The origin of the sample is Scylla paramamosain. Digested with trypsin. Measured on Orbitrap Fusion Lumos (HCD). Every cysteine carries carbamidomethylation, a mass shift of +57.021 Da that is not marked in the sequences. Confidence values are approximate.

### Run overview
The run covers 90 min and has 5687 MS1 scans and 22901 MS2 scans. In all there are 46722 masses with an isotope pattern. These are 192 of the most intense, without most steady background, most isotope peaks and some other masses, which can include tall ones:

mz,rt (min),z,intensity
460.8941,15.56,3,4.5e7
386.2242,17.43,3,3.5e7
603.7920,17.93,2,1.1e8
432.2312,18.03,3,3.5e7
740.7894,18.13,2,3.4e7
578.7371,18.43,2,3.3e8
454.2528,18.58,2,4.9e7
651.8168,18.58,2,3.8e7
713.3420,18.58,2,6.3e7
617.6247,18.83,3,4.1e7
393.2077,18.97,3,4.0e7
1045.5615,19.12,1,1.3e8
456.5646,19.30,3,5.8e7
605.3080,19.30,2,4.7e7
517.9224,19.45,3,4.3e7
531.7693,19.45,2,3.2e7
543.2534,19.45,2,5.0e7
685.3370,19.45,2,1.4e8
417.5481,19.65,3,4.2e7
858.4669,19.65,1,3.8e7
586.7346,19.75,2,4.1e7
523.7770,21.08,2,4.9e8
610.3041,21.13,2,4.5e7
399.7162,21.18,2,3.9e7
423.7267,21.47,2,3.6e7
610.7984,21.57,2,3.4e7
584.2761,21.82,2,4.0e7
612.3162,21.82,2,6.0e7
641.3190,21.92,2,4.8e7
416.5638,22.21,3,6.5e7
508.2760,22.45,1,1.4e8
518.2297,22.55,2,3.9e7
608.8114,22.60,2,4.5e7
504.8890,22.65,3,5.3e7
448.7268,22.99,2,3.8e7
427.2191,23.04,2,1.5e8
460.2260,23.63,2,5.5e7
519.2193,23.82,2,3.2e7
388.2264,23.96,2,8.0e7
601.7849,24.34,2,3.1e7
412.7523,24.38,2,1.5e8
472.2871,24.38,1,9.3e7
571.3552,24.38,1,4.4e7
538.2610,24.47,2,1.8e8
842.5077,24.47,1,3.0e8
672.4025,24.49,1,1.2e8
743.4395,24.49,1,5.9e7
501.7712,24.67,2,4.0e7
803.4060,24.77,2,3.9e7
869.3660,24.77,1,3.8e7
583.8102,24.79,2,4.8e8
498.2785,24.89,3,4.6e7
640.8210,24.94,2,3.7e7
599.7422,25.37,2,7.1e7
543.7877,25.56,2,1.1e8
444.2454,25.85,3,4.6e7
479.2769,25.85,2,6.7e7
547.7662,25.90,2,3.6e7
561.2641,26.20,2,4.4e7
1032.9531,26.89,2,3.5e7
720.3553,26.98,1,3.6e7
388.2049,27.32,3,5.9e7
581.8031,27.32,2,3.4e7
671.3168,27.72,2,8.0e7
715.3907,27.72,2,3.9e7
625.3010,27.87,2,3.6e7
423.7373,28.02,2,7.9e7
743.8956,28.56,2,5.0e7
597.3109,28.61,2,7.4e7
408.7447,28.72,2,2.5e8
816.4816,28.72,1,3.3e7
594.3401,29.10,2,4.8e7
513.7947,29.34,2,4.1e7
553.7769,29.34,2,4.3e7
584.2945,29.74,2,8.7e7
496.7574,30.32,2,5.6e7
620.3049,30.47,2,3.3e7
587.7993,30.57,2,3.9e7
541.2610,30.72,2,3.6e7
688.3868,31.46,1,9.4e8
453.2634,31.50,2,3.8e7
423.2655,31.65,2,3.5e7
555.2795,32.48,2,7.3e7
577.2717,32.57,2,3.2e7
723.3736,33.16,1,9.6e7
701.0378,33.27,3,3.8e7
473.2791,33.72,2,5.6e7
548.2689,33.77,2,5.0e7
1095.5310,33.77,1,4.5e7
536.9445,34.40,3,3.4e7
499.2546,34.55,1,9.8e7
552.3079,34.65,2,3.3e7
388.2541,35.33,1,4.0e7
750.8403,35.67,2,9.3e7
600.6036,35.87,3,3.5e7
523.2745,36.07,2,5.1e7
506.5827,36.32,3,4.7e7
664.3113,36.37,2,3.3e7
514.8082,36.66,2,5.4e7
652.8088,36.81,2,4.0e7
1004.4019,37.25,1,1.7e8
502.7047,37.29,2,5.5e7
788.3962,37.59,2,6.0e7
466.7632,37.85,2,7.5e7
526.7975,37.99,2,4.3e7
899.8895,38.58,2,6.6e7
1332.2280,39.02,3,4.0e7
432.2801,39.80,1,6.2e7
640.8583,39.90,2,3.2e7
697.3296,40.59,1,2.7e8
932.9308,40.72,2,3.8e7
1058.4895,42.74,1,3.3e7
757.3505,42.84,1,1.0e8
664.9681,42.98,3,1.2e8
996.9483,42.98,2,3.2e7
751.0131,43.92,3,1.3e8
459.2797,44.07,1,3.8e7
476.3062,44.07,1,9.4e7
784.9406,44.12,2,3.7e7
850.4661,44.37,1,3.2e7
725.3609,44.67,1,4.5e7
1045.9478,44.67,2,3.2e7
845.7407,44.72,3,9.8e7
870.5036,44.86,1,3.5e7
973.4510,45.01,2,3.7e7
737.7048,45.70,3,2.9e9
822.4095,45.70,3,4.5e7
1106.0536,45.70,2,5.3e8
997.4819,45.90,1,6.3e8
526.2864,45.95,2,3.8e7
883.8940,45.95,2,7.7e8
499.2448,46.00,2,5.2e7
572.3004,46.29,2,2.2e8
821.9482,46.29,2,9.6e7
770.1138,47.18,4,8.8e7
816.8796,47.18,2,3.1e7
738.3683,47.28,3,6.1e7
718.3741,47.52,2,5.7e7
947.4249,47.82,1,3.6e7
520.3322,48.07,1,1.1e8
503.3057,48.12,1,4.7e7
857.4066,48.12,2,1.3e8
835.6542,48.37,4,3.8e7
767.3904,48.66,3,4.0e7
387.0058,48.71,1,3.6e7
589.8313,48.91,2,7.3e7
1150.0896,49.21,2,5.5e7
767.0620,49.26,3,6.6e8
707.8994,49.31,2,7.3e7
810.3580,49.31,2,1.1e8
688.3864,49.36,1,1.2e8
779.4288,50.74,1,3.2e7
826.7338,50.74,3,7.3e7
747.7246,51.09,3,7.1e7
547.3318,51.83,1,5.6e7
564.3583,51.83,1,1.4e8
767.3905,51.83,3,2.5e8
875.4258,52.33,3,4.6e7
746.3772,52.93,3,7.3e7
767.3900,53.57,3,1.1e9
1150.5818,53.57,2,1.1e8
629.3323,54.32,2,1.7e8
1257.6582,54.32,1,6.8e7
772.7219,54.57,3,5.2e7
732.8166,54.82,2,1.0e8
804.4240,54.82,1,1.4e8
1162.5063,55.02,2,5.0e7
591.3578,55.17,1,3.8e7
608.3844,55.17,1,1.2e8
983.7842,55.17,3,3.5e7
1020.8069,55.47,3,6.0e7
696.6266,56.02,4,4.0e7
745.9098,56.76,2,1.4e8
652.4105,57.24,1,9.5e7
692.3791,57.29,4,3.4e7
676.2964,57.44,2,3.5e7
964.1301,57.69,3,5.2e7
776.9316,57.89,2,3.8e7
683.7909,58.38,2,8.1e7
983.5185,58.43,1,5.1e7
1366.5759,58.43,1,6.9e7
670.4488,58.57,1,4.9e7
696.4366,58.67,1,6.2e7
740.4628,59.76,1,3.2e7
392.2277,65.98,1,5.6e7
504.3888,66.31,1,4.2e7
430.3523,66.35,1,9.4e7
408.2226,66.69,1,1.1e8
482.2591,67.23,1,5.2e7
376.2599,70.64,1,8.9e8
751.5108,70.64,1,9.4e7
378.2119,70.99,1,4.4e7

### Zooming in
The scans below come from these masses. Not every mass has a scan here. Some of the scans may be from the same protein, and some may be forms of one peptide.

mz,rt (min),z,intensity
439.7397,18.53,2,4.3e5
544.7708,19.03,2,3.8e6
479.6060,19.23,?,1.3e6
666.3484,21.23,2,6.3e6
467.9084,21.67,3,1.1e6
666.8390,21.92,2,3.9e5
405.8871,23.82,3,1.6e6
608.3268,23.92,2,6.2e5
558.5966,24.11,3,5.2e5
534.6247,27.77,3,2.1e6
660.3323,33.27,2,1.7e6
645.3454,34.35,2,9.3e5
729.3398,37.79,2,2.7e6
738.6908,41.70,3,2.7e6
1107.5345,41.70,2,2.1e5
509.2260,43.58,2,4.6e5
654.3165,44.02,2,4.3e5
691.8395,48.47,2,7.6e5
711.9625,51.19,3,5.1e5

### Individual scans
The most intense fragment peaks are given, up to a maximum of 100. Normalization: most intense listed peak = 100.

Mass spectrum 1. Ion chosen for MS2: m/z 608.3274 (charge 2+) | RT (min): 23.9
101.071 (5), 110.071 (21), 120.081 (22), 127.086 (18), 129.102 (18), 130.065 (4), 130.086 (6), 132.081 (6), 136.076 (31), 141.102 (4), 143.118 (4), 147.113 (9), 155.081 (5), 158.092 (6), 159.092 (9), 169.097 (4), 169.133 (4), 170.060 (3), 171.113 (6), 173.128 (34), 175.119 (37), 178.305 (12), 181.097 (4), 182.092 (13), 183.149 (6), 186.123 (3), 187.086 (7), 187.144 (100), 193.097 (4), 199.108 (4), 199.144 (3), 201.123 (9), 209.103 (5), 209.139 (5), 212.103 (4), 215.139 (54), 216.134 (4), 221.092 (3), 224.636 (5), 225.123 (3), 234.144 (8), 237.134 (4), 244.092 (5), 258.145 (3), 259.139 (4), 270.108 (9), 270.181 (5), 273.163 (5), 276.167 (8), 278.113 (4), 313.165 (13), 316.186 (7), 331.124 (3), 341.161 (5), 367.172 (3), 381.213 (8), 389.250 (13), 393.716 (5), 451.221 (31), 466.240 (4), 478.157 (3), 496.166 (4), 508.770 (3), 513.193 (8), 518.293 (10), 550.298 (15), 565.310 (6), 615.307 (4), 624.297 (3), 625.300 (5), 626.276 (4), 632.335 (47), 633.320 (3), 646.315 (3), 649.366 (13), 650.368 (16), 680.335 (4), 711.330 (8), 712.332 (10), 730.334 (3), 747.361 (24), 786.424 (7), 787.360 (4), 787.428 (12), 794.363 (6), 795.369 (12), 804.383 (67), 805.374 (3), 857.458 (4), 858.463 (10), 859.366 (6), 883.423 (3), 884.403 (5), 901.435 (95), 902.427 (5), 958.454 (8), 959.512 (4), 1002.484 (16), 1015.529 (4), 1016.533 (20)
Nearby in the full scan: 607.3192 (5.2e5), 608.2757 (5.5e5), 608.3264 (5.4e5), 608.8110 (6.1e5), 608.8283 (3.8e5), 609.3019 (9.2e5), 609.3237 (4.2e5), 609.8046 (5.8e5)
Rank 1: SLGTAHVVFER - 0.99
Protein: RRM domain-containing protein (O3P69_005389, A0AAW0UC70)
Fragment annotation: {"immonium H": 110.071, "immonium F": 120.081, "y1-NH3": 158.092, "a2": 173.128, "y1": 175.119, "b2": 201.123, "b3": 258.145, "int(GTAH)": 367.172, "y6++": 393.716, "y4": 550.298, "y5-NH3": 632.335, "y5": 649.366, "y6": 786.424, "y7": 857.458, "y9": 1015.529}
Probably mixed in: TLTPGDNEITR [z=2] - b2 215.139, y2 276.167, b3 316.186, y3 389.250, y4 518.293, y6 747.361, y7 804.383, y8 901.435, y9 1002.484

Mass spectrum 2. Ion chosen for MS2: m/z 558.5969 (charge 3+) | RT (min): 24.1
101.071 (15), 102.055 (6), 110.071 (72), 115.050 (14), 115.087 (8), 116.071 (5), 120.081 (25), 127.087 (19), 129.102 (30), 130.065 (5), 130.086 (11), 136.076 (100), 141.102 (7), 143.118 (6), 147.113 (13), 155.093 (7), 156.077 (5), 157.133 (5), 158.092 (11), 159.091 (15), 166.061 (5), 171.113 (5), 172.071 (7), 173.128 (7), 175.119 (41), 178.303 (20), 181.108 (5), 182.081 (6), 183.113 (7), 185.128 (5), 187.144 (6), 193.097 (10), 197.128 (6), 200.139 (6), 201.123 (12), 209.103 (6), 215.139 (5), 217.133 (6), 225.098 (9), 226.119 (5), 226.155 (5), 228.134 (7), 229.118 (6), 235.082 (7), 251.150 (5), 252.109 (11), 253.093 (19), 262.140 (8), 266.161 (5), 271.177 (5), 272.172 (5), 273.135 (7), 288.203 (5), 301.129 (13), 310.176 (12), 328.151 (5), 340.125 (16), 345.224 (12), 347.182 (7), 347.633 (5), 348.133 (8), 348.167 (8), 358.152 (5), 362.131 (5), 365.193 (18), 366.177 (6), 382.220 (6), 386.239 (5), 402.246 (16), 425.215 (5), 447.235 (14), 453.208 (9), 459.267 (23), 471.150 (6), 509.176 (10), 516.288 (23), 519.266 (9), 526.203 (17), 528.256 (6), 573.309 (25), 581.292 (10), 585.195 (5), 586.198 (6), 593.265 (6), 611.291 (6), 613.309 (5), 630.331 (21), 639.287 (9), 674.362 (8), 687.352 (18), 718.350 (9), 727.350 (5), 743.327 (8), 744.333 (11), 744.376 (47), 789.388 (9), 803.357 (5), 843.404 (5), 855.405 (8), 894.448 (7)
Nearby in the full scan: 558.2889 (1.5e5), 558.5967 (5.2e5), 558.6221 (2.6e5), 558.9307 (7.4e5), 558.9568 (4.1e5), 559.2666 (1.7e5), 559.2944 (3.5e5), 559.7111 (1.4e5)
Rank 1: WSHDLYQGGGGGGGGLR - 0.99
Protein: RRM domain-containing protein (O3P69_005389, A0AAW0UC70)
Fragment annotation: {"immonium Q": 101.071, "immonium H": 110.071, "int(GG)": 115.050, "immonium Y": 136.076, "int(GL-CO)": 143.118, "y1-NH3": 158.092, "immonium W": 159.091, "int(GL)": 171.113, "int(GGG)": 172.071, "y1": 175.119, "int(DL-CO)": 201.123, "int(SH)": 225.098, "int(GGL)": 228.134, "int(DL)": 229.118, "int(HD)": 253.093, "y2-NH3": 271.177, "y2": 288.203, "int(SHD)": 340.125, "y3": 345.224, "int(HDL)": 366.177, "y4": 402.246, "int(SHDL)": 453.208, "y5": 459.267, "y6": 516.288, "b4": 526.203, "y7": 573.309, "a5": 611.291, "y8-NH3": 613.309, "y8": 630.331, "b5": 639.287, "y9": 687.352, "y10-NH3": 727.350, "y10": 744.376, "y11-NH3": 855.405}

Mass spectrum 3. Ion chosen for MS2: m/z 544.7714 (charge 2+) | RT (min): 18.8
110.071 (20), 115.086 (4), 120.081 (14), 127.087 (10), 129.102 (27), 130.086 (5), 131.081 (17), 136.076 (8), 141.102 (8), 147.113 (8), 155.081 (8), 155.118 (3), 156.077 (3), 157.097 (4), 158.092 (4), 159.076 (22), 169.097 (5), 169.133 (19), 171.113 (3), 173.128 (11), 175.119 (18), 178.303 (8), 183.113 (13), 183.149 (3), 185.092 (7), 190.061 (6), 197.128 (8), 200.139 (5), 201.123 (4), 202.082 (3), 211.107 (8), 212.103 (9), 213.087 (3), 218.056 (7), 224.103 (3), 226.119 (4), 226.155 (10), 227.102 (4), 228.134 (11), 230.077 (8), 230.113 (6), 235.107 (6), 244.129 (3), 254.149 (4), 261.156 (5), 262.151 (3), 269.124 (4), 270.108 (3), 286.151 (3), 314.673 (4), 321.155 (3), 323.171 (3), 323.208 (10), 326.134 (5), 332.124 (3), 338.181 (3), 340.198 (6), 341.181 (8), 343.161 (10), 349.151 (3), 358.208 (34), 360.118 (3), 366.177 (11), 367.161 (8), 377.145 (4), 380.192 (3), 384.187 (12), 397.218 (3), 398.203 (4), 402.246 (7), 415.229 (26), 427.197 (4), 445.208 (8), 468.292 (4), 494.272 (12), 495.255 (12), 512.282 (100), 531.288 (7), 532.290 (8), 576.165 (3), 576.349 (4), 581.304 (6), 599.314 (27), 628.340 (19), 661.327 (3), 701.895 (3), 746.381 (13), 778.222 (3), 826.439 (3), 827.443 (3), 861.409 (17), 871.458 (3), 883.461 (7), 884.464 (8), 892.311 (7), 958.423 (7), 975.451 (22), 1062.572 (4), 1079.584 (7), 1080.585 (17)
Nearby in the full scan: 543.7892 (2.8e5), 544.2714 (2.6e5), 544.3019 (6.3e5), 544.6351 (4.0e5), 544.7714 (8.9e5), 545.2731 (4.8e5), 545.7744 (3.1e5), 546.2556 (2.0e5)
Rank 1: INDFSPGPNK - 0.99
Protein: Glucosamine-6-phosphate isomerase (O3P69_013389, A0AAW0TZY7)
Fragment annotation: {"immonium F": 120.081, "y1-H2O": 129.102, "y1-NH3": 130.086, "y1": 147.113, "a2": 200.139, "b2-NH3": 211.107, "b2": 228.134, "y2-NH3": 244.129, "y2": 261.156, "int(GPN)": 269.124, "b3-NH3": 326.134, "y3-H2O": 340.198, "y3-NH3": 341.181, "b3": 343.161, "y3": 358.208, "int(PGPN)": 366.177, "int(NDF)": 377.145, "y4-H2O": 397.218, "y4-NH3": 398.203, "y4": 415.229, "y5-NH3": 495.255, "y5": 512.282, "y6-H2O": 581.304, "y6": 599.314, "y7": 746.381, "y8": 861.409, "y9-NH3": 958.423, "y9": 975.451}

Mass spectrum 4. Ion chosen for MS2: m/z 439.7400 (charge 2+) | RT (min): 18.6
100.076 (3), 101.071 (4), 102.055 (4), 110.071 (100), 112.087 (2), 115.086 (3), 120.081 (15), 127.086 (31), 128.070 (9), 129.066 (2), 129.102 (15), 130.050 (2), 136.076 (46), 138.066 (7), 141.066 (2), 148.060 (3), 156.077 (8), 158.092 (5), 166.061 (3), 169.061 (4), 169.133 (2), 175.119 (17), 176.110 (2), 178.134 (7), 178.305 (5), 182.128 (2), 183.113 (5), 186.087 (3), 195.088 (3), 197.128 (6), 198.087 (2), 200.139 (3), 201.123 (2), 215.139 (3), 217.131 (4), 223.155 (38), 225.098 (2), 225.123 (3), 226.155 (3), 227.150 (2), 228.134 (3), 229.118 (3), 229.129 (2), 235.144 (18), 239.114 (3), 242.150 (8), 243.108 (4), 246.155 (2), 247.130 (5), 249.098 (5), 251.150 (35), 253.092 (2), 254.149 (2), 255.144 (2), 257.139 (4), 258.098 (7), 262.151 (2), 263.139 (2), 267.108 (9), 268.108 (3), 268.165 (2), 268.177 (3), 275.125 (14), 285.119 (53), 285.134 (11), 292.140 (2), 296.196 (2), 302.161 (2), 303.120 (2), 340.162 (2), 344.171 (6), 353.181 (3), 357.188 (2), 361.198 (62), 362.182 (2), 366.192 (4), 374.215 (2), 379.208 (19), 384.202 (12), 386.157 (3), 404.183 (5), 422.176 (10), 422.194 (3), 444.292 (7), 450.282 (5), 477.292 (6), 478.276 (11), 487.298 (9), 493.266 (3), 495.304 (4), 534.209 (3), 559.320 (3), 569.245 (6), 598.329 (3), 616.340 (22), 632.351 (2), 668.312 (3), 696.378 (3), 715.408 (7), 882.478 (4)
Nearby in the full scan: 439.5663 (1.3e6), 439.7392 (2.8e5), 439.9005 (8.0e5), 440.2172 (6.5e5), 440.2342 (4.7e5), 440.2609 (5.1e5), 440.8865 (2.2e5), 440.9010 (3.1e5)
Rank 1: YVELQAR - 0.99
Protein: Eukaryotic translation initiation factor 3 subunit K (O3P69_001834, A0AAW0UZL5)
Fragment annotation: {"immonium Q": 101.071, "immonium E": 102.055, "immonium R-NH3": 112.087, "immonium Y": 136.076, "y1-NH3": 158.092, "y1": 175.119, "y2-NH3": 229.129, "a2": 235.144, "y2": 246.155, "b2": 263.139, "y3-NH3": 357.188, "y3": 374.215, "y4": 487.298, "y5-H2O": 598.329, "y5": 616.340, "y6": 715.408}

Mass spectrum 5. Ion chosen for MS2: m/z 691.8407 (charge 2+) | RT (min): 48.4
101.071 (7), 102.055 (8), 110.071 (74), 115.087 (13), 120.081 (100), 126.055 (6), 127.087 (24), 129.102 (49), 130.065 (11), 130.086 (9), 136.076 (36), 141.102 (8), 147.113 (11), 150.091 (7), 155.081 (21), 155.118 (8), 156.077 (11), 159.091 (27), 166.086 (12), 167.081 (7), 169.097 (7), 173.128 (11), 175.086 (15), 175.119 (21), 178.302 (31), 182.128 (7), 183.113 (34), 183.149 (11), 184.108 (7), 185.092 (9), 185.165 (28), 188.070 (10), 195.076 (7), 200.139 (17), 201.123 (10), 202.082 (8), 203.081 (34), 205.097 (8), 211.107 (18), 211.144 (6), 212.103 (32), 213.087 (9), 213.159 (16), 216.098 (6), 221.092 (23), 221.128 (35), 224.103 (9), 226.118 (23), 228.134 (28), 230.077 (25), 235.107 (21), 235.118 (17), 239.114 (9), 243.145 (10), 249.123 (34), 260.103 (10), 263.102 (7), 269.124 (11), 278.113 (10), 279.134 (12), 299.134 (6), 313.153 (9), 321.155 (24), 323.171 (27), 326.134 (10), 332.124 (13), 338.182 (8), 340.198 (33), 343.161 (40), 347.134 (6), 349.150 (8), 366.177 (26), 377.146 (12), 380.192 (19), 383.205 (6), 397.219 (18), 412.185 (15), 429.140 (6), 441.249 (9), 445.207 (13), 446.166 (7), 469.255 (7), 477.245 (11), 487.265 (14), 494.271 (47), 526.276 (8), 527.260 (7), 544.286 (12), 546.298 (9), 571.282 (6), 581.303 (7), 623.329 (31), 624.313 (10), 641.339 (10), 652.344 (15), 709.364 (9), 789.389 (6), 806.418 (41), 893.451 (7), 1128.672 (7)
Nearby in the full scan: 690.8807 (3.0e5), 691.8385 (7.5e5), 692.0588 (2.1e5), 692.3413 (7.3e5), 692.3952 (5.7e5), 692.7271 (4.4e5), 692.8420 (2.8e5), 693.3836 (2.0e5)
Relative to scan 3, the neutral mass is about 294.14 Da heavier. Recurring here: scan 3's b2 and b3. Moved by the same mass: that scan's y1 to 441.249 (y3 here), y3 to 652.344 (y5 here), y4 to 709.364 (y6 here), y5 to 806.418 (y7 here), y6 to 893.451 (y8 here).
Rank 1: INDFSPGPNKFF - 0.99
Protein: Glucosamine-6-phosphate isomerase (O3P69_013389, A0AAW0TZY7)
Fragment annotation: {"immonium F": 120.081, "y1": 166.086, "a2": 200.139, "b2-NH3": 211.107, "b2": 228.134, "y2": 313.153, "b3-NH3": 326.134, "b3": 343.161, "y3": 441.249, "y5": 652.344, "y6": 709.364, "y7-NH3": 789.389, "y7": 806.418, "y8": 893.451}

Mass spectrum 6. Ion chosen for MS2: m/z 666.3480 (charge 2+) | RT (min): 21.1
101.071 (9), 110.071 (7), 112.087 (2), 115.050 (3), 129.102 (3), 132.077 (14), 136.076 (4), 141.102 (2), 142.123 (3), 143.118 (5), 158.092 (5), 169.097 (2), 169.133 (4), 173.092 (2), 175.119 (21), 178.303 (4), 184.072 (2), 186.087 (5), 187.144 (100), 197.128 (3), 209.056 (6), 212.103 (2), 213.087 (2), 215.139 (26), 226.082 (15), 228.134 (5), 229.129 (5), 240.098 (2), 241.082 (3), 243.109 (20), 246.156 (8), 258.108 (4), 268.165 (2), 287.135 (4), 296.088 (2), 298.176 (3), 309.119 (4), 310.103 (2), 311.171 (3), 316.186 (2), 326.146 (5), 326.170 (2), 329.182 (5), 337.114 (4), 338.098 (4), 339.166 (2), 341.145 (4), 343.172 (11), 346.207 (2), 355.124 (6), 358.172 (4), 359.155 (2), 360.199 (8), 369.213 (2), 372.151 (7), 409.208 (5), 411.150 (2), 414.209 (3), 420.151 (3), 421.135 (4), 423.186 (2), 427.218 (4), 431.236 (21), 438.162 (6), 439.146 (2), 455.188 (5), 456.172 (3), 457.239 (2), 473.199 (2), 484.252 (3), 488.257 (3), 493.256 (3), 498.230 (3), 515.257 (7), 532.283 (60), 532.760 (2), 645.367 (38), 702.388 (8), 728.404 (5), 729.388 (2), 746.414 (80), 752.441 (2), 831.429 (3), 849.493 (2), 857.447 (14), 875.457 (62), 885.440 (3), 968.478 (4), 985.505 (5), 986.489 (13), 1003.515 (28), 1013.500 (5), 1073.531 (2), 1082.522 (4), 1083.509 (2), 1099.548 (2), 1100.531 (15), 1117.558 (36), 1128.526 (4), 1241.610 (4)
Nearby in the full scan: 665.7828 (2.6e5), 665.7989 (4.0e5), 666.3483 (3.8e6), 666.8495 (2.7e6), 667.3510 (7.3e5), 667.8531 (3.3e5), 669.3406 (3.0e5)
Rank 1: TLNQETITANAR - 0.99
Protein: Glucosamine-6-phosphate isomerase (O3P69_013389, A0AAW0TZY7)
Fragment annotation: {"immonium Q": 101.071, "immonium R-NH3": 112.087, "y1-NH3": 158.092, "int(TA)": 173.092, "y1": 175.119, "int(AN)": 186.087, "a2": 187.144, "b2-H2O": 197.128, "b2": 215.139, "int(LN)": 228.134, "y2-NH3": 229.129, "int(QE-H2O)": 240.098, "int(NQ)": 243.109, "y2": 246.156, "int(QE)": 258.108, "int(TAN)": 287.135, "int(TIT-H2O)": 298.176, "b3-H2O": 311.171, "int(TIT)": 316.186, "b3": 329.182, "int(QET-H2O)": 341.145, "y3-NH3": 343.172, "int(TANA)": 358.172, "int(QET)": 359.155, "y3": 360.199, "int(NQE)": 372.151, "y4-NH3": 414.209, "y4": 431.236, "b4": 457.239, "int(NQET)": 473.199, "y9-H2O++": 493.256, "y5-NH3": 515.257, "y5": 532.283, "y6": 645.367, "y7-H2O": 728.404, "y7-NH3": 729.388, "y7": 746.414, "y8-H2O": 857.447, "y8": 875.457, "y9-H2O": 985.505, "y9-NH3": 986.489, "y9": 1003.515, "y10-H2O": 1099.548, "y10-NH3": 1100.531, "y10": 1117.558}

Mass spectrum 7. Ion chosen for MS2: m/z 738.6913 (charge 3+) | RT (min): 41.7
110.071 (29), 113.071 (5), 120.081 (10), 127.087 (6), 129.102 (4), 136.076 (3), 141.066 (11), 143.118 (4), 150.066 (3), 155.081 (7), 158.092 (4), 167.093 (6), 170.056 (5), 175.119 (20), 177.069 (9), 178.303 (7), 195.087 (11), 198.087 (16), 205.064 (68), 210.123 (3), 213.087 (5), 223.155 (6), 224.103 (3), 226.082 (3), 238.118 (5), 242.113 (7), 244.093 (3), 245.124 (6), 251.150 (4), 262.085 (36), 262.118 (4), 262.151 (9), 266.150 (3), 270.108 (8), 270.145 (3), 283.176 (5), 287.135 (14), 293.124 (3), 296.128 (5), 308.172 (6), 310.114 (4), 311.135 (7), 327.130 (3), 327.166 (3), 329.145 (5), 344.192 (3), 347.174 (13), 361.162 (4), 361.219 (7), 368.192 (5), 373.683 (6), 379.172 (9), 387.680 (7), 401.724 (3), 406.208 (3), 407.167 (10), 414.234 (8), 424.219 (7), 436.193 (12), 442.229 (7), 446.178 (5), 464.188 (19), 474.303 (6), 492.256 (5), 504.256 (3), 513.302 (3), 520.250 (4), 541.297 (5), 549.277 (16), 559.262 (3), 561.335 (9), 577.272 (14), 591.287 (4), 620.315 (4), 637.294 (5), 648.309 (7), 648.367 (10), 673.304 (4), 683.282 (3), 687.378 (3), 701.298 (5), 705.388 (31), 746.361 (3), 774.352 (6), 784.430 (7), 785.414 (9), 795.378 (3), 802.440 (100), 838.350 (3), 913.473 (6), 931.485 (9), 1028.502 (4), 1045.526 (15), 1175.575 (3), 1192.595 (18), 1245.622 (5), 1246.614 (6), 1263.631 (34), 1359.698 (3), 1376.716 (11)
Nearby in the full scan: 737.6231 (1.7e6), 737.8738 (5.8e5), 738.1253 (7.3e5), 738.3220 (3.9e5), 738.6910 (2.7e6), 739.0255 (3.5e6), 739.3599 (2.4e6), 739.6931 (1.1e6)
Rank 1: M(+15.99)GGIGPDGHIAFNEPGSSLVSR - 0.99
Protein: Glucosamine-6-phosphate isomerase (O3P69_013389, A0AAW0TZY7)
Fragment annotation: {"immonium H": 110.071, "immonium F": 120.081, "int(GP-CO)": 127.087, "b2-CH4SO": 141.066, "int(GP)": 155.081, "y1-NH3": 158.092, "int(GH-CO)": 167.093, "y1": 175.119, "a2": 177.069, "int(GH)": 195.087, "b3-CH4SO": 198.087, "b2": 205.064, "int(PD)": 213.087, "int(HI-CO)": 223.155, "int(PGS-H2O)": 224.103, "int(NE-H2O)": 226.082, "int(PGS)": 242.113, "int(NE)": 244.093, "y2-NH3": 245.124, "int(HI)": 251.150, "b3": 262.085, "int(FN)": 262.118, "y2": 262.151, "int(GPD)": 270.108, "int(GHI)": 308.172, "int(DGH)": 310.114, "int(GPDG)": 327.130, "int(PGSS)": 329.145, "y3-NH3": 344.192, "y3": 361.219, "b5-CH4SO": 368.192, "y8++": 401.724, "int(PDGH)": 407.167, "int(PGSSL)": 442.229, "y4": 474.303, "int(PDGHI)": 520.250, "int(PGSSLV)": 541.297, "y5": 561.335, "int(PDGHIA)": 591.287, "b8-CH4SO": 637.294, "y6": 648.367, "b8-H2O": 683.282, "y7-H2O": 687.378, "b8": 701.298, "y7": 705.388, "b9-CH4SO": 774.352, "y8-H2O": 784.430, "y8-NH3": 785.414, "y8": 802.440, "b9": 838.350, "y9-H2O": 913.473, "y9": 931.485, "y10-NH3": 1028.502, "y10": 1045.526, "y11-NH3": 1175.575, "y11": 1192.595, "y12-H2O": 1245.622, "y12-NH3": 1246.614, "y12": 1263.631, "y13-NH3": 1359.698, "y13": 1376.716}

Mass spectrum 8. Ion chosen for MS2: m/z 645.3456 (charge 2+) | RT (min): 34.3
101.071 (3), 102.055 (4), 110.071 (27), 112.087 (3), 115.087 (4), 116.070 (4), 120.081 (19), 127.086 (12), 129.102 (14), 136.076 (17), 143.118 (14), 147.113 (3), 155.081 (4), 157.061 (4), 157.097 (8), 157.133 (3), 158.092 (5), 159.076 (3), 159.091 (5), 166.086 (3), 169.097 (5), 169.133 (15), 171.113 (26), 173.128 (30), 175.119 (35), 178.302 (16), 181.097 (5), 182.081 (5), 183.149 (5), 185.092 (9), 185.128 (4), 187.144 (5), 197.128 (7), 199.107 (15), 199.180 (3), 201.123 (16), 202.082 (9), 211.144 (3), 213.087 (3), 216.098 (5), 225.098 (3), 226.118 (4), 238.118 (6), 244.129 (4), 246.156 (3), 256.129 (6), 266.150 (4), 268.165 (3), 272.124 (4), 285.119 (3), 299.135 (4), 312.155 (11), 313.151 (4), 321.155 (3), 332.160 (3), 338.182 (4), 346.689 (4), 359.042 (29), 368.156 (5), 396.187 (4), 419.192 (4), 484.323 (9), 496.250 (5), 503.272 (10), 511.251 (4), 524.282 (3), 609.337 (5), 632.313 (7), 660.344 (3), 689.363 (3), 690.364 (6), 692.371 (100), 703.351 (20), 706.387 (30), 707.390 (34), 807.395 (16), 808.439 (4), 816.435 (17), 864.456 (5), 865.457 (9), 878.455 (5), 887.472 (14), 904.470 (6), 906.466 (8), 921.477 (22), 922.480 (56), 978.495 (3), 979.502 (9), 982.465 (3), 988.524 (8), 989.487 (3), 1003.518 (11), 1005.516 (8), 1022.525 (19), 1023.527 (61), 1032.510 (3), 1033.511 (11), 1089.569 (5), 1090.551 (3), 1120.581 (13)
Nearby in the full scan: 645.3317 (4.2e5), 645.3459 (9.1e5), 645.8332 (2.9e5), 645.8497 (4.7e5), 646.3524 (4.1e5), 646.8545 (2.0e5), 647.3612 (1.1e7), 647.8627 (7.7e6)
Rank 1: GLPTGGTPLGTYR - 0.99
Protein: Glucosamine-6-phosphate isomerase (O3P69_013389, A0AAW0TZY7)
Fragment annotation: {"immonium R-NH3": 112.087, "immonium Y": 136.076, "a2": 143.118, "y1-NH3": 158.092, "b2": 171.113, "y1": 175.119, "b3": 268.165, "y2-NH3": 321.155, "y2": 338.182, "y4": 496.250, "y5": 609.337, "y6-NH3": 689.363, "y6": 706.387, "y8": 864.456, "y9": 921.477, "y10": 1022.525}

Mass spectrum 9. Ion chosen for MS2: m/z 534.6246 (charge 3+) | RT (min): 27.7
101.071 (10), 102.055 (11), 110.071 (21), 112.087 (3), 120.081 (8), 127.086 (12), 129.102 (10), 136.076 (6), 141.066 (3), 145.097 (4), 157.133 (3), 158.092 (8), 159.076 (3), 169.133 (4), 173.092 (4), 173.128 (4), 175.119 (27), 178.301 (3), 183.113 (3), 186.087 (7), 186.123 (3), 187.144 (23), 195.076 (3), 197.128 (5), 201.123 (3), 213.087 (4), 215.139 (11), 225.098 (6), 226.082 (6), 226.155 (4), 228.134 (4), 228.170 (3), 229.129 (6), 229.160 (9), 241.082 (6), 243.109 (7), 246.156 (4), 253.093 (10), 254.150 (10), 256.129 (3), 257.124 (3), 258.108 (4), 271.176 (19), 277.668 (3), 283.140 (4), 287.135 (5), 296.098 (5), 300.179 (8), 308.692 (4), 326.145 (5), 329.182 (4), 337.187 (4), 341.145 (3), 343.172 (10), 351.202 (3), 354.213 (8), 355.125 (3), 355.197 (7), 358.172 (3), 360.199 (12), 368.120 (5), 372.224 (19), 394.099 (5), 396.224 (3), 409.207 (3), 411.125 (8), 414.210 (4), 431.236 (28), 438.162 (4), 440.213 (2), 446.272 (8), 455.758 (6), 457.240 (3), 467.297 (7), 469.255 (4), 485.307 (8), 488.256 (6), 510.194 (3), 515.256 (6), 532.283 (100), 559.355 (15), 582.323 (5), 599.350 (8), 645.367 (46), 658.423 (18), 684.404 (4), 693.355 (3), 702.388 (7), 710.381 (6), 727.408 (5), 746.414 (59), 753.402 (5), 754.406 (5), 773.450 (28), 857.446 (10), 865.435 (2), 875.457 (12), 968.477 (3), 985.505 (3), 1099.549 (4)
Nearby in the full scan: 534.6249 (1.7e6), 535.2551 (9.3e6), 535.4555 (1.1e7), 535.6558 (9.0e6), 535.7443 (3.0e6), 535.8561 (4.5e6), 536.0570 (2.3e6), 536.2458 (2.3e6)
Relative to scan 6, this peptide measures about 270.17 Da heavier. The peaks in common include that scan's y1, y2, y3, y4, y5, y6, y7 and y8. Shifted by that mass: that scan's b2 to 485.307 (b4 here), b3 to 599.350 (b5 here), b4 to 727.408 (b6 here).
Rank 1: VK(+43.01)TLNQETITANAR - 0.65; or (+43.01)-VKTLNQETITANAR - 0.25
These differ only in where the modification sits.
Protein: Glucosamine-6-phosphate isomerase (O3P69_013389, A0AAW0TZY7)
Fragment annotation, taking the likeliest candidate: {"immonium Q": 101.071, "immonium E": 102.055, "immonium R-NH3": 112.087, "b2-H2O++": 127.086, "int(TA-CO)": 145.097, "y1-NH3": 158.092, "int(TA)": 173.092, "y1": 175.119, "int(AN)": 186.087, "int(TL-CO)": 187.144, "int(TL-H2O)": 197.128, "int(TL)": 215.139, "int(LN)": 228.134, "y2-NH3": 229.129, "int(NQ)": 243.109, "y2": 246.156, "b2-NH3": 254.150, "int(ANA)": 257.124, "int(QE)": 258.108, "b2": 271.176, "int(TAN)": 287.135, "b5++": 300.179, "int(TLN)": 329.182, "y3-NH3": 343.172, "b3-H2O": 354.213, "b3-NH3": 355.197, "int(TANA)": 358.172, "y3": 360.199, "b3": 372.224, "y4-NH3": 414.210, "y4": 431.236, "int(TLNQ)": 457.240, "b4-H2O": 467.297, "b4": 485.307, "y5-NH3": 515.256, "y5": 532.283, "b5-NH3": 582.323, "b5": 599.350, "y6": 645.367, "b6-NH3": 710.381, "b6": 727.408, "y7": 746.414, "y8-H2O": 857.446, "y8": 875.457, "y9-H2O": 985.505, "y10-H2O": 1099.549}

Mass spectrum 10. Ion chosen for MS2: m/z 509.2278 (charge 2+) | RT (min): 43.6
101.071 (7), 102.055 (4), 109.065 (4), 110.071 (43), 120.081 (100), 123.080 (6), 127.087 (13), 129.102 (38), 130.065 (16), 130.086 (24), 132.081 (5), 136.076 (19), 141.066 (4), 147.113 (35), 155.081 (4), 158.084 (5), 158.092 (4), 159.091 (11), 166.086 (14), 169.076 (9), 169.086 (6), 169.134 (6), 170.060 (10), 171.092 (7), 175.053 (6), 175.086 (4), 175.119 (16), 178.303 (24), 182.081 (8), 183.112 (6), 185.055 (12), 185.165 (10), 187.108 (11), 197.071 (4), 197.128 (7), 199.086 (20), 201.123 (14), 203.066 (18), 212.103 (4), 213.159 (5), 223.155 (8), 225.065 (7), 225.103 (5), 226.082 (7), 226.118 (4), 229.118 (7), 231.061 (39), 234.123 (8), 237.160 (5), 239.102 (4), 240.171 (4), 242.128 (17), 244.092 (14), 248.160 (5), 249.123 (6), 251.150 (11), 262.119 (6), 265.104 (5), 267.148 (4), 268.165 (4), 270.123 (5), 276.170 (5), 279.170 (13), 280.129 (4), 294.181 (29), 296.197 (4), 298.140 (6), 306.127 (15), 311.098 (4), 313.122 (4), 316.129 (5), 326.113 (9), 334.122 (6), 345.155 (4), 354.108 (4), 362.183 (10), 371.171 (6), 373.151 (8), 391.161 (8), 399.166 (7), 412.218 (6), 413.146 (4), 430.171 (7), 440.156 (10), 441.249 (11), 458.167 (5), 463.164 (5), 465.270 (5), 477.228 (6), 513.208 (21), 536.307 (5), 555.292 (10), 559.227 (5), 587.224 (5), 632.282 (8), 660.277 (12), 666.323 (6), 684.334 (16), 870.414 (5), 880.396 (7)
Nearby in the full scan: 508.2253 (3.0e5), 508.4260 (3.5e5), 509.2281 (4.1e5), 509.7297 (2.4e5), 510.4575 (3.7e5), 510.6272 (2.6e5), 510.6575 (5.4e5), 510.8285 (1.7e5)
Rank 1: M(+15.99)WENFFK - 0.99
Protein: Glucosamine-6-phosphate isomerase (O3P69_013389, A0AAW0TZY7)
Fragment annotation: {"immonium E": 102.055, "immonium F": 120.081, "y1-H2O": 129.102, "y1-NH3": 130.086, "y1": 147.113, "immonium W": 159.091, "b2-CH4SO": 270.123, "y2-H2O": 276.170, "y2": 294.181, "a2": 306.127, "b2": 334.122, "int(ENF-H2O)": 373.151, "int(ENF)": 391.161, "b3-CH4SO": 399.166, "int(WEN)": 430.171, "y3": 441.249, "b3": 463.164, "prec-CH4SO++": 477.228, "b4-CH4SO": 513.208, "y4": 555.292, "b5-CH4SO": 660.277, "y5-H2O": 666.323, "y5": 684.334, "y6": 870.414}

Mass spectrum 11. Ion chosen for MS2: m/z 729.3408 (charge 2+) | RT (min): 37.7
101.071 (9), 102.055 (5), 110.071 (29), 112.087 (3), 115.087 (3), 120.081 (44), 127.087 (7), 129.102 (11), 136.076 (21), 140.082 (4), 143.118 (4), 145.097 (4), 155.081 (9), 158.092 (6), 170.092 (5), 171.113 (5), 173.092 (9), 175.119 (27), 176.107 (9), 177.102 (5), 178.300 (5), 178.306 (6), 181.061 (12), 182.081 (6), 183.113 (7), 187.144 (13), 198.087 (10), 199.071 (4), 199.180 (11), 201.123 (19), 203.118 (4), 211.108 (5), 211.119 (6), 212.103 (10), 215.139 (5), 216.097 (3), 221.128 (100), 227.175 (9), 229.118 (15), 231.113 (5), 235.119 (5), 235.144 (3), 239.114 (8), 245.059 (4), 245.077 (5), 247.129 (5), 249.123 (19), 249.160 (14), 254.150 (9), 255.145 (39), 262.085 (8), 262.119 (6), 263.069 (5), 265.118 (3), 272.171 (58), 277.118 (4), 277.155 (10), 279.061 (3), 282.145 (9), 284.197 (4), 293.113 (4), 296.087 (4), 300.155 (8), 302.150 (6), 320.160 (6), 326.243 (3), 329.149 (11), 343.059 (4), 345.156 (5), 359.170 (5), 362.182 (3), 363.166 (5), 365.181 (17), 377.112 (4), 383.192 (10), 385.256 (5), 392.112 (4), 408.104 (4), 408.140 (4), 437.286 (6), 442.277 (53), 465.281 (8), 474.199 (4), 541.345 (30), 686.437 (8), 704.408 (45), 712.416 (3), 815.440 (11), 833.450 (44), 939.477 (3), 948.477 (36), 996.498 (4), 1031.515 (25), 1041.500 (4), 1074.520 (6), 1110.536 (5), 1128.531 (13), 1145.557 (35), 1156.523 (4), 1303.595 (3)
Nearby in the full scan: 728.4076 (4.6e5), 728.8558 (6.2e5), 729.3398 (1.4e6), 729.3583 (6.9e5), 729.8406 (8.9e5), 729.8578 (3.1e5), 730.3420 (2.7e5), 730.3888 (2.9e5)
Rank 1: TFNM(+15.99)DEYVGIPR - 0.99
Protein: Glucosamine-6-phosphate isomerase (O3P69_013389, A0AAW0TZY7)
Fragment annotation: {"immonium E": 102.055, "immonium R-NH3": 112.087, "immonium F": 120.081, "immonium Y": 136.076, "int(GI-CO)": 143.118, "y1-NH3": 158.092, "int(GI)": 171.113, "y1": 175.119, "a2": 221.128, "b2-H2O": 231.113, "int(DE)": 245.077, "b2": 249.123, "y2-NH3": 255.145, "int(NM(+15.99))": 262.085, "int(FN)": 262.119, "int(M(+15.99)D)": 263.069, "int(EY-CO)": 265.118, "y2": 272.171, "int(EY)": 293.113, "int(YVG)": 320.160, "b3-H2O": 345.156, "b3": 363.166, "int(NM(+15.99)D)": 377.112, "y3": 385.256, "int(M(+15.99)DE)": 392.112, "int(DEY)": 408.140, "y4": 442.277, "y5": 541.345, "y6": 704.408, "y7-H2O": 815.440, "y7": 833.450, "y8": 948.477, "y9-CH4SO": 1031.515, "y10-CH4SO": 1145.557}

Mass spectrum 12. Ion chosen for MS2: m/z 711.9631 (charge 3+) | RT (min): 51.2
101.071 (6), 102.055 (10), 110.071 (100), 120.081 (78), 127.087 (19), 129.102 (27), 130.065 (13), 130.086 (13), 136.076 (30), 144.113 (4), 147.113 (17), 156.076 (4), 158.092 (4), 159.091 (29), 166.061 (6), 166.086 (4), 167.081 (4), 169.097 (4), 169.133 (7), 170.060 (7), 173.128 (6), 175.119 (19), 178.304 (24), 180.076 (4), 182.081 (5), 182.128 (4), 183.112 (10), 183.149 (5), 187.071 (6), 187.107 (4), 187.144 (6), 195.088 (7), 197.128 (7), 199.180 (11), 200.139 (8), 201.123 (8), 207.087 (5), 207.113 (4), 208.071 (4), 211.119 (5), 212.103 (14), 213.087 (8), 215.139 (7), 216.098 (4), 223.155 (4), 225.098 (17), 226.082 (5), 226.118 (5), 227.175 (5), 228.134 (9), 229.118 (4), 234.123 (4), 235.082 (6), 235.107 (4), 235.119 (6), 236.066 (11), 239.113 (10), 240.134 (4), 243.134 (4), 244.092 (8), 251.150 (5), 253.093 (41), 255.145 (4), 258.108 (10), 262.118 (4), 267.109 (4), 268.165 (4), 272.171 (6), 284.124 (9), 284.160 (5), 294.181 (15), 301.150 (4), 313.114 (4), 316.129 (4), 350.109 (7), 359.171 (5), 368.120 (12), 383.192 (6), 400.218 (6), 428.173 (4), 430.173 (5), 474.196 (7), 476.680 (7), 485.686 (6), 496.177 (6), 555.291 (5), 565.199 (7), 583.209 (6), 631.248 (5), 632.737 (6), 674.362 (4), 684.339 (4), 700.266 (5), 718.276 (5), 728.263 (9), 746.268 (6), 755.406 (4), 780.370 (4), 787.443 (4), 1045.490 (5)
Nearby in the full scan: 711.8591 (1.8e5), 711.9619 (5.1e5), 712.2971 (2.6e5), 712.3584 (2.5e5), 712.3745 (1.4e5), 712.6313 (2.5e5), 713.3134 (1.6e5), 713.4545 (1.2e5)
Compared with scan 10, the neutral mass is about 1116.43 Da heavier. Shared peaks include that scan's y1, y2, y4 and y5.
Rank 1: DHDQSYHSFM(+15.99)WENFFK - 0.99
Protein: Glucosamine-6-phosphate isomerase (O3P69_013389, A0AAW0TZY7)
Fragment annotation: {"immonium Q": 101.071, "immonium E": 102.055, "immonium H": 110.071, "immonium F": 120.081, "y1-H2O": 129.102, "y1-NH3": 130.086, "immonium Y": 136.076, "y1": 147.113, "immonium W": 159.091, "int(SF-CO)": 207.113, "int(QS)": 216.098, "a2": 225.098, "int(NF-CO)": 234.123, "b2-H2O": 235.082, "int(SF)": 235.107, "int(DQ)": 244.092, "b2": 253.093, "int(NF)": 262.118, "y2": 294.181, "int(WE)": 316.129, "b3-H2O": 350.109, "b3": 368.120, "int(WEN)": 430.173, "b8-H2O++": 476.680, "b8++": 485.686, "b4": 496.177, "y4": 555.291, "b5-H2O": 565.199, "b5": 583.209, "b10++": 632.737, "y5": 684.339, "a6": 718.276, "b6-H2O": 728.263, "b6": 746.268}

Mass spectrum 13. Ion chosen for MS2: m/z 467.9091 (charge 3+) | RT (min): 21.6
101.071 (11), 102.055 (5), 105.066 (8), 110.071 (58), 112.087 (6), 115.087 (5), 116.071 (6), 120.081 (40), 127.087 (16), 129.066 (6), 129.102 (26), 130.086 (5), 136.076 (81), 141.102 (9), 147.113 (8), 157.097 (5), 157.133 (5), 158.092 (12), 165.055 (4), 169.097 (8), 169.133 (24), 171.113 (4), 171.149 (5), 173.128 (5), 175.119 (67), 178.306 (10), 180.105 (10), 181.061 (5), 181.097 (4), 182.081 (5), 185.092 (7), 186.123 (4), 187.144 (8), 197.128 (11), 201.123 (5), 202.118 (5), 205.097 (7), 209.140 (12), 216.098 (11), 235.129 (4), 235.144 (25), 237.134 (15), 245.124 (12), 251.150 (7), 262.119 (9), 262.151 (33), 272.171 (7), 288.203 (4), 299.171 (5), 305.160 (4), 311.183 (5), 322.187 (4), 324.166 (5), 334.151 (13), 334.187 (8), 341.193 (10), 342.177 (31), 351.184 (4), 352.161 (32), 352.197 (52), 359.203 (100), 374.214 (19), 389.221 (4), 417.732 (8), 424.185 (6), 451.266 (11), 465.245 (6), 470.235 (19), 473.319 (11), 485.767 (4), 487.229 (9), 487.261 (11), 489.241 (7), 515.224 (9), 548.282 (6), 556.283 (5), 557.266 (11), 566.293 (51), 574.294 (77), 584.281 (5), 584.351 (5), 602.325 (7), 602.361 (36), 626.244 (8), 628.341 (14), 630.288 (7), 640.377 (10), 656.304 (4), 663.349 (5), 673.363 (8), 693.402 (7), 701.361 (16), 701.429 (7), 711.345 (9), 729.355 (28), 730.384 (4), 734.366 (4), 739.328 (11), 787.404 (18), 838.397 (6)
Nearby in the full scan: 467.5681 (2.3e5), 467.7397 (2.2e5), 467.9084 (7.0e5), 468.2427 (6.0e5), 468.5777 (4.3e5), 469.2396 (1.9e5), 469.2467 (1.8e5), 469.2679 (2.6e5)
Rank 1: TLHVDYVSQPSR - 0.99
Protein: Uncharacterized protein (O3P69_005677, A0AAW0U6N3)
Fragment annotation: {"immonium Q": 101.071, "immonium H": 110.071, "immonium R-NH3": 112.087, "immonium Y": 136.076, "int(PS-CO)": 157.097, "y1-NH3": 158.092, "y1": 175.119, "y3++": 180.105, "int(PS)": 185.092, "a2": 187.144, "b2-H2O": 197.128, "int(HV-CO)": 209.140, "int(SQ)": 216.098, "y4-H2O++": 235.129, "int(HV)": 237.134, "y2-NH3": 245.124, "int(LH)": 251.150, "y2": 262.151, "b3-H2O": 334.187, "y3-H2O": 341.193, "y3-NH3": 342.177, "int(HVD)": 352.161, "b3": 352.197, "y3": 359.203, "b4": 451.266, "int(LHVD)": 465.245, "y4-NH3": 470.235, "y4": 487.261, "int(HVDY)": 515.224, "b5-H2O": 548.282, "y5-H2O": 556.283, "y5-NH3": 557.266, "b5": 566.293, "y5": 574.294, "y6": 673.363, "prec++": 701.361, "b6-H2O": 711.345, "b6": 729.355}

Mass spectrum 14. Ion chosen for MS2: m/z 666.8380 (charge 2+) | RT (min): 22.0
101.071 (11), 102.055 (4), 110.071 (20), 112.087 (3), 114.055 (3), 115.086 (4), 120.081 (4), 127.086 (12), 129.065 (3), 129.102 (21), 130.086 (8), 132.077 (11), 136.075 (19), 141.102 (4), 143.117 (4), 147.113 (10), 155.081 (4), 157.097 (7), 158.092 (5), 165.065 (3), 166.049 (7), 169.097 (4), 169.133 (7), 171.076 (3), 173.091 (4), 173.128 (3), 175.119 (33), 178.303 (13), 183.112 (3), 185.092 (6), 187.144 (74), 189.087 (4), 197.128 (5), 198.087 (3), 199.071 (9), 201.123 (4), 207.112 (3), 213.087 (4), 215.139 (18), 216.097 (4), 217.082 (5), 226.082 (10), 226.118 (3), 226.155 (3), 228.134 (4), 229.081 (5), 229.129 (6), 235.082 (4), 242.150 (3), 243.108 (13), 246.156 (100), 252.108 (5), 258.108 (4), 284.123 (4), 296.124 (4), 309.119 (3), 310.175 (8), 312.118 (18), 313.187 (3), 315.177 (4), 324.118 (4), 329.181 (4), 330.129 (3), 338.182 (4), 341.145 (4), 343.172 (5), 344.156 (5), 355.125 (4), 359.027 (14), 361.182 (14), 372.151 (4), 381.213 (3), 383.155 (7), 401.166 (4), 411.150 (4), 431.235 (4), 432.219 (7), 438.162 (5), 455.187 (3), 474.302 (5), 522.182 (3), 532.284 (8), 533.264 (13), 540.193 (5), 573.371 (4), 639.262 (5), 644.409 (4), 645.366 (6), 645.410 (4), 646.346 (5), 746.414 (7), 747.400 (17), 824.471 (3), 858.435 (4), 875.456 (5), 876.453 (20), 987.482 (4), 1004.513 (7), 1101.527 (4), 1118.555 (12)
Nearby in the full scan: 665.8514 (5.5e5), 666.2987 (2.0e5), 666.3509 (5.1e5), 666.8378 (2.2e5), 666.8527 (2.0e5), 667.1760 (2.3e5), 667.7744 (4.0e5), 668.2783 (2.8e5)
Against scan 6, this peptide measures about 0.98 Da heavier. Shared peaks include that scan's b2, b3, y1 and y2. Moved by the same mass: scan 6's y3 to 361.182, y4 to 432.219, y5 to 533.264, y6 to 646.346, y7 to 747.400.
Rank 1: TLNQETITAN(+0.98)AR - 0.99
Protein: Glucosamine-6-phosphate isomerase (O3P69_013389, A0AAW0TZY7)
Fragment annotation: {"immonium Q": 101.071, "immonium E": 102.055, "immonium R-NH3": 112.087, "int(TA-H2O)": 155.081, "y1-NH3": 158.092, "int(TA)": 173.091, "y1": 175.119, "a2": 187.144, "b2-H2O": 197.128, "b2": 215.139, "int(LN)": 228.134, "y2-NH3": 229.129, "int(NQ)": 243.108, "y2": 246.156, "int(QE)": 258.108, "b3": 329.181, "y3-H2O": 343.172, "y3-NH3": 344.156, "y3": 361.182, "int(NQE)": 372.151, "y4": 432.219, "y5": 533.264, "y6": 646.346, "y7": 747.400, "y8-H2O": 858.435, "y9-NH3": 987.482}

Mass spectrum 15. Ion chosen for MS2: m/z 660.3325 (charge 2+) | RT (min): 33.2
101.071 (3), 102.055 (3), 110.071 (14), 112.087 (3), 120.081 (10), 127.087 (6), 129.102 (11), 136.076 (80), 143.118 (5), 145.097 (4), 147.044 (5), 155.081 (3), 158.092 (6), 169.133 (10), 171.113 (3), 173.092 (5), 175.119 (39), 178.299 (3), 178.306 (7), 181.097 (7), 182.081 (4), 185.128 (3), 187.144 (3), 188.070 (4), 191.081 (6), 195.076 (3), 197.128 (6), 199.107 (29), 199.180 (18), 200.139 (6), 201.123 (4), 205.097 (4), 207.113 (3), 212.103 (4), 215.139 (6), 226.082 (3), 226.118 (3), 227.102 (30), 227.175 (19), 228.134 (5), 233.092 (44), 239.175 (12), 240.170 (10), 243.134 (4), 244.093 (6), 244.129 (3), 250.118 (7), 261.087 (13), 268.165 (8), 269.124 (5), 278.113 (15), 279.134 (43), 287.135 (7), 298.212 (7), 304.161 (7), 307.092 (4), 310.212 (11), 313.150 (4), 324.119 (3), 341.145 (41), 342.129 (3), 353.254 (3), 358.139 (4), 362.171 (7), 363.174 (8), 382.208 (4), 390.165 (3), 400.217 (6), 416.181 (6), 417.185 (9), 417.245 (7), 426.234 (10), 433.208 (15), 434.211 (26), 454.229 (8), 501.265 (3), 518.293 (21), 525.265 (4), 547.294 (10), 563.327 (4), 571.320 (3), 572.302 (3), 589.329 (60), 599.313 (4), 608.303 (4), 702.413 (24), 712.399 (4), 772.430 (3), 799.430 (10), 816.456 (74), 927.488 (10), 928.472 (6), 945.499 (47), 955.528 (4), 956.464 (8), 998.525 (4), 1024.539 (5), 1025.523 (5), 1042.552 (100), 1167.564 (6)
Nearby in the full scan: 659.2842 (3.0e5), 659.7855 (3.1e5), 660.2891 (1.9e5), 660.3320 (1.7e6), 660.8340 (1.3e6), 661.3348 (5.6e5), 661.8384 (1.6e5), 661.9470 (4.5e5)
Rank 1: YNPENIATLER - 0.99
Protein: Eukaryotic translation initiation factor 3 subunit K (O3P69_001834, A0AAW0UZL5)
Fragment annotation: {"immonium E": 102.055, "immonium R-NH3": 112.087, "immonium Y": 136.076, "int(AT-CO)": 145.097, "int(AT-H2O)": 155.081, "y1-NH3": 158.092, "int(AT)": 173.092, "y1": 175.119, "int(IA)": 185.128, "int(TL-CO)": 187.144, "int(TL-H2O)": 197.128, "int(PE-CO)": 199.107, "int(NI-CO)": 200.139, "int(NP)": 212.103, "int(TL)": 215.139, "int(EN-H2O)": 226.082, "int(PE)": 227.102, "int(NI)": 228.134, "int(LE)": 243.134, "int(EN)": 244.093, "a2": 250.118, "b2-NH3": 261.087, "b2": 278.113, "y2-NH3": 287.135, "y2": 304.161, "int(NPE)": 341.145, "b3-NH3": 358.139, "y3-NH3": 400.217, "y3": 417.245, "int(PENI)": 454.229, "y4-NH3": 501.265, "y4": 518.293, "int(PENIA)": 525.265, "y5-H2O": 571.320, "y5-NH3": 572.302, "y5": 589.329, "y6": 702.413, "y7-NH3": 799.430, "y7": 816.456, "y8-H2O": 927.488, "y8-NH3": 928.472, "y8": 945.499, "y9-H2O": 1024.539, "y9-NH3": 1025.523, "y9": 1042.552}

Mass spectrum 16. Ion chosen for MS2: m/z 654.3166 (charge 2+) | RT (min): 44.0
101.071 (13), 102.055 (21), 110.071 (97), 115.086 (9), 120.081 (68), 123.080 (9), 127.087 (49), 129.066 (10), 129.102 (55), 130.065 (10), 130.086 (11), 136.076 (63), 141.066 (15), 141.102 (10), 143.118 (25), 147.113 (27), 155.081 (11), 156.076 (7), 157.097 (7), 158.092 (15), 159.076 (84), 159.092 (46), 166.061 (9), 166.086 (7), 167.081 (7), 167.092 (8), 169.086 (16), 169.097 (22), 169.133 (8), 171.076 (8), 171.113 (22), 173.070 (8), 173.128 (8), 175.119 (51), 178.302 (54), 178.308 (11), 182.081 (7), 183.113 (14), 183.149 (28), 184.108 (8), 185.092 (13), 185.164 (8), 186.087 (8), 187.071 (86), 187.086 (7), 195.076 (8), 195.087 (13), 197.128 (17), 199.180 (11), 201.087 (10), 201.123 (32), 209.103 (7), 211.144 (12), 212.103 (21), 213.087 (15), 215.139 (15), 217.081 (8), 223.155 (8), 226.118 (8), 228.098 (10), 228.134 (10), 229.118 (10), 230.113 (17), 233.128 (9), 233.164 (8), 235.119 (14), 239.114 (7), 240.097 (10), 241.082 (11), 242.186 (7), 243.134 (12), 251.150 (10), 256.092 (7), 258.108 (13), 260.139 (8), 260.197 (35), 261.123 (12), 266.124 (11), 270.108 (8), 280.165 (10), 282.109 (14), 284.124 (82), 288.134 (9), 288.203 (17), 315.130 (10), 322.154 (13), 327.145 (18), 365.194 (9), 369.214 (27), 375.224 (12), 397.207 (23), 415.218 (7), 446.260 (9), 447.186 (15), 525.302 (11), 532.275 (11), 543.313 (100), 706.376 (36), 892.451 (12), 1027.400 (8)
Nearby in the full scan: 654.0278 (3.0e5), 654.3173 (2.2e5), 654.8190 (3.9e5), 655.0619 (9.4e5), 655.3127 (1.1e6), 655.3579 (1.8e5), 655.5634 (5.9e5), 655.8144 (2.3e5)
Rank 1: DAAGTWYPADLK - 0.99
Protein: Uncharacterized protein (O3P69_005677, A0AAW0U6N3)
Fragment annotation: {"y1-H2O": 129.102, "y1-NH3": 130.086, "immonium Y": 136.076, "y1": 147.113, "a2": 159.076, "immonium W": 159.092, "b2": 187.071, "a3": 230.113, "b3-H2O": 240.097, "y2-H2O": 242.186, "b3": 258.108, "y2": 260.197, "int(PAD)": 284.124, "b4": 315.130, "y3": 375.224, "int(PADL)": 397.207, "y4": 446.260, "int(YPAD)": 447.186, "y5-H2O": 525.302, "y5": 543.313, "y6": 706.376, "y7": 892.451}

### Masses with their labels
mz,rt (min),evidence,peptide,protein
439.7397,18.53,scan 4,YVELQAR,Eukaryotic translation initiation factor 3 subunit K (A0AAW0UZL5)
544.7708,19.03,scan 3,INDFSPGPNK,Glucosamine-6-phosphate isomerase (A0AAW0TZY7)
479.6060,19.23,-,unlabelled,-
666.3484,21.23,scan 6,TLNQETITANAR,Glucosamine-6-phosphate isomerase (A0AAW0TZY7)
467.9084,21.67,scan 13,TLHVDYVSQPSR,Uncharacterized protein (A0AAW0U6N3)
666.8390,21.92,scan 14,TLNQETITAN(+0.98)AR,Glucosamine-6-phosphate isomerase (A0AAW0TZY7)
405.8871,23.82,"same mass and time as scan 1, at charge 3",SLGTAHVVFER,RRM domain-containing protein (A0AAW0UC70)
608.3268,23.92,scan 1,SLGTAHVVFER,RRM domain-containing protein (A0AAW0UC70)
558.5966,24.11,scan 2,WSHDLYQGGGGGGGGLR,RRM domain-containing protein (A0AAW0UC70)
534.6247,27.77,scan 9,VK(+43.01)TLNQETITANAR (site uncertain),Glucosamine-6-phosphate isomerase (A0AAW0TZY7)
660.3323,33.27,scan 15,YNPENIATLER,Eukaryotic translation initiation factor 3 subunit K (A0AAW0UZL5)
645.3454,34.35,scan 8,GLPTGGTPLGTYR,Glucosamine-6-phosphate isomerase (A0AAW0TZY7)
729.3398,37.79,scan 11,TFNM(+15.99)DEYVGIPR,Glucosamine-6-phosphate isomerase (A0AAW0TZY7)
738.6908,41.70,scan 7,M(+15.99)GGIGPDGHIAFNEPGSSLVSR,Glucosamine-6-phosphate isomerase (A0AAW0TZY7)
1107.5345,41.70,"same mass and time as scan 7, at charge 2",M(+15.99)GGIGPDGHIAFNEPGSSLVSR,Glucosamine-6-phosphate isomerase (A0AAW0TZY7)
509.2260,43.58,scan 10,M(+15.99)WENFFK,Glucosamine-6-phosphate isomerase (A0AAW0TZY7)
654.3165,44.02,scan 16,DAAGTWYPADLK,Uncharacterized protein (A0AAW0U6N3)
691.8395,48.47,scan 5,INDFSPGPNKFF,Glucosamine-6-phosphate isomerase (A0AAW0TZY7)
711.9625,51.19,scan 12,DHDQSYHSFM(+15.99)WENFFK,Glucosamine-6-phosphate isomerase (A0AAW0TZY7)

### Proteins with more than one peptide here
- Scans 1 and 2: 2 peptides of RRM domain-containing protein (O3P69_005389, A0AAW0UC70). These scans cover residues 83-99 and 144-154 of its 260 residues.
- Scans 3, 5, 6, 7, 8, 9, 10, 11, 12 and 14: 9 peptides of Glucosamine-6-phosphate isomerase (O3P69_013389, A0AAW0TZY7). These scans cover residues 88-99, 102-114, 132-159, 199-220 and 223-236 of its 343 residues.
- Scans 4 and 15: 2 peptides of Eukaryotic translation initiation factor 3 subunit K (O3P69_001834, A0AAW0UZL5). These scans cover residues 22-39 of its 219 residues.
- Scans 13 and 16: 2 peptides of Uncharacterized protein (O3P69_005677, A0AAW0U6N3). These scans cover residues 6-17 and 81-92 of its 222 residues.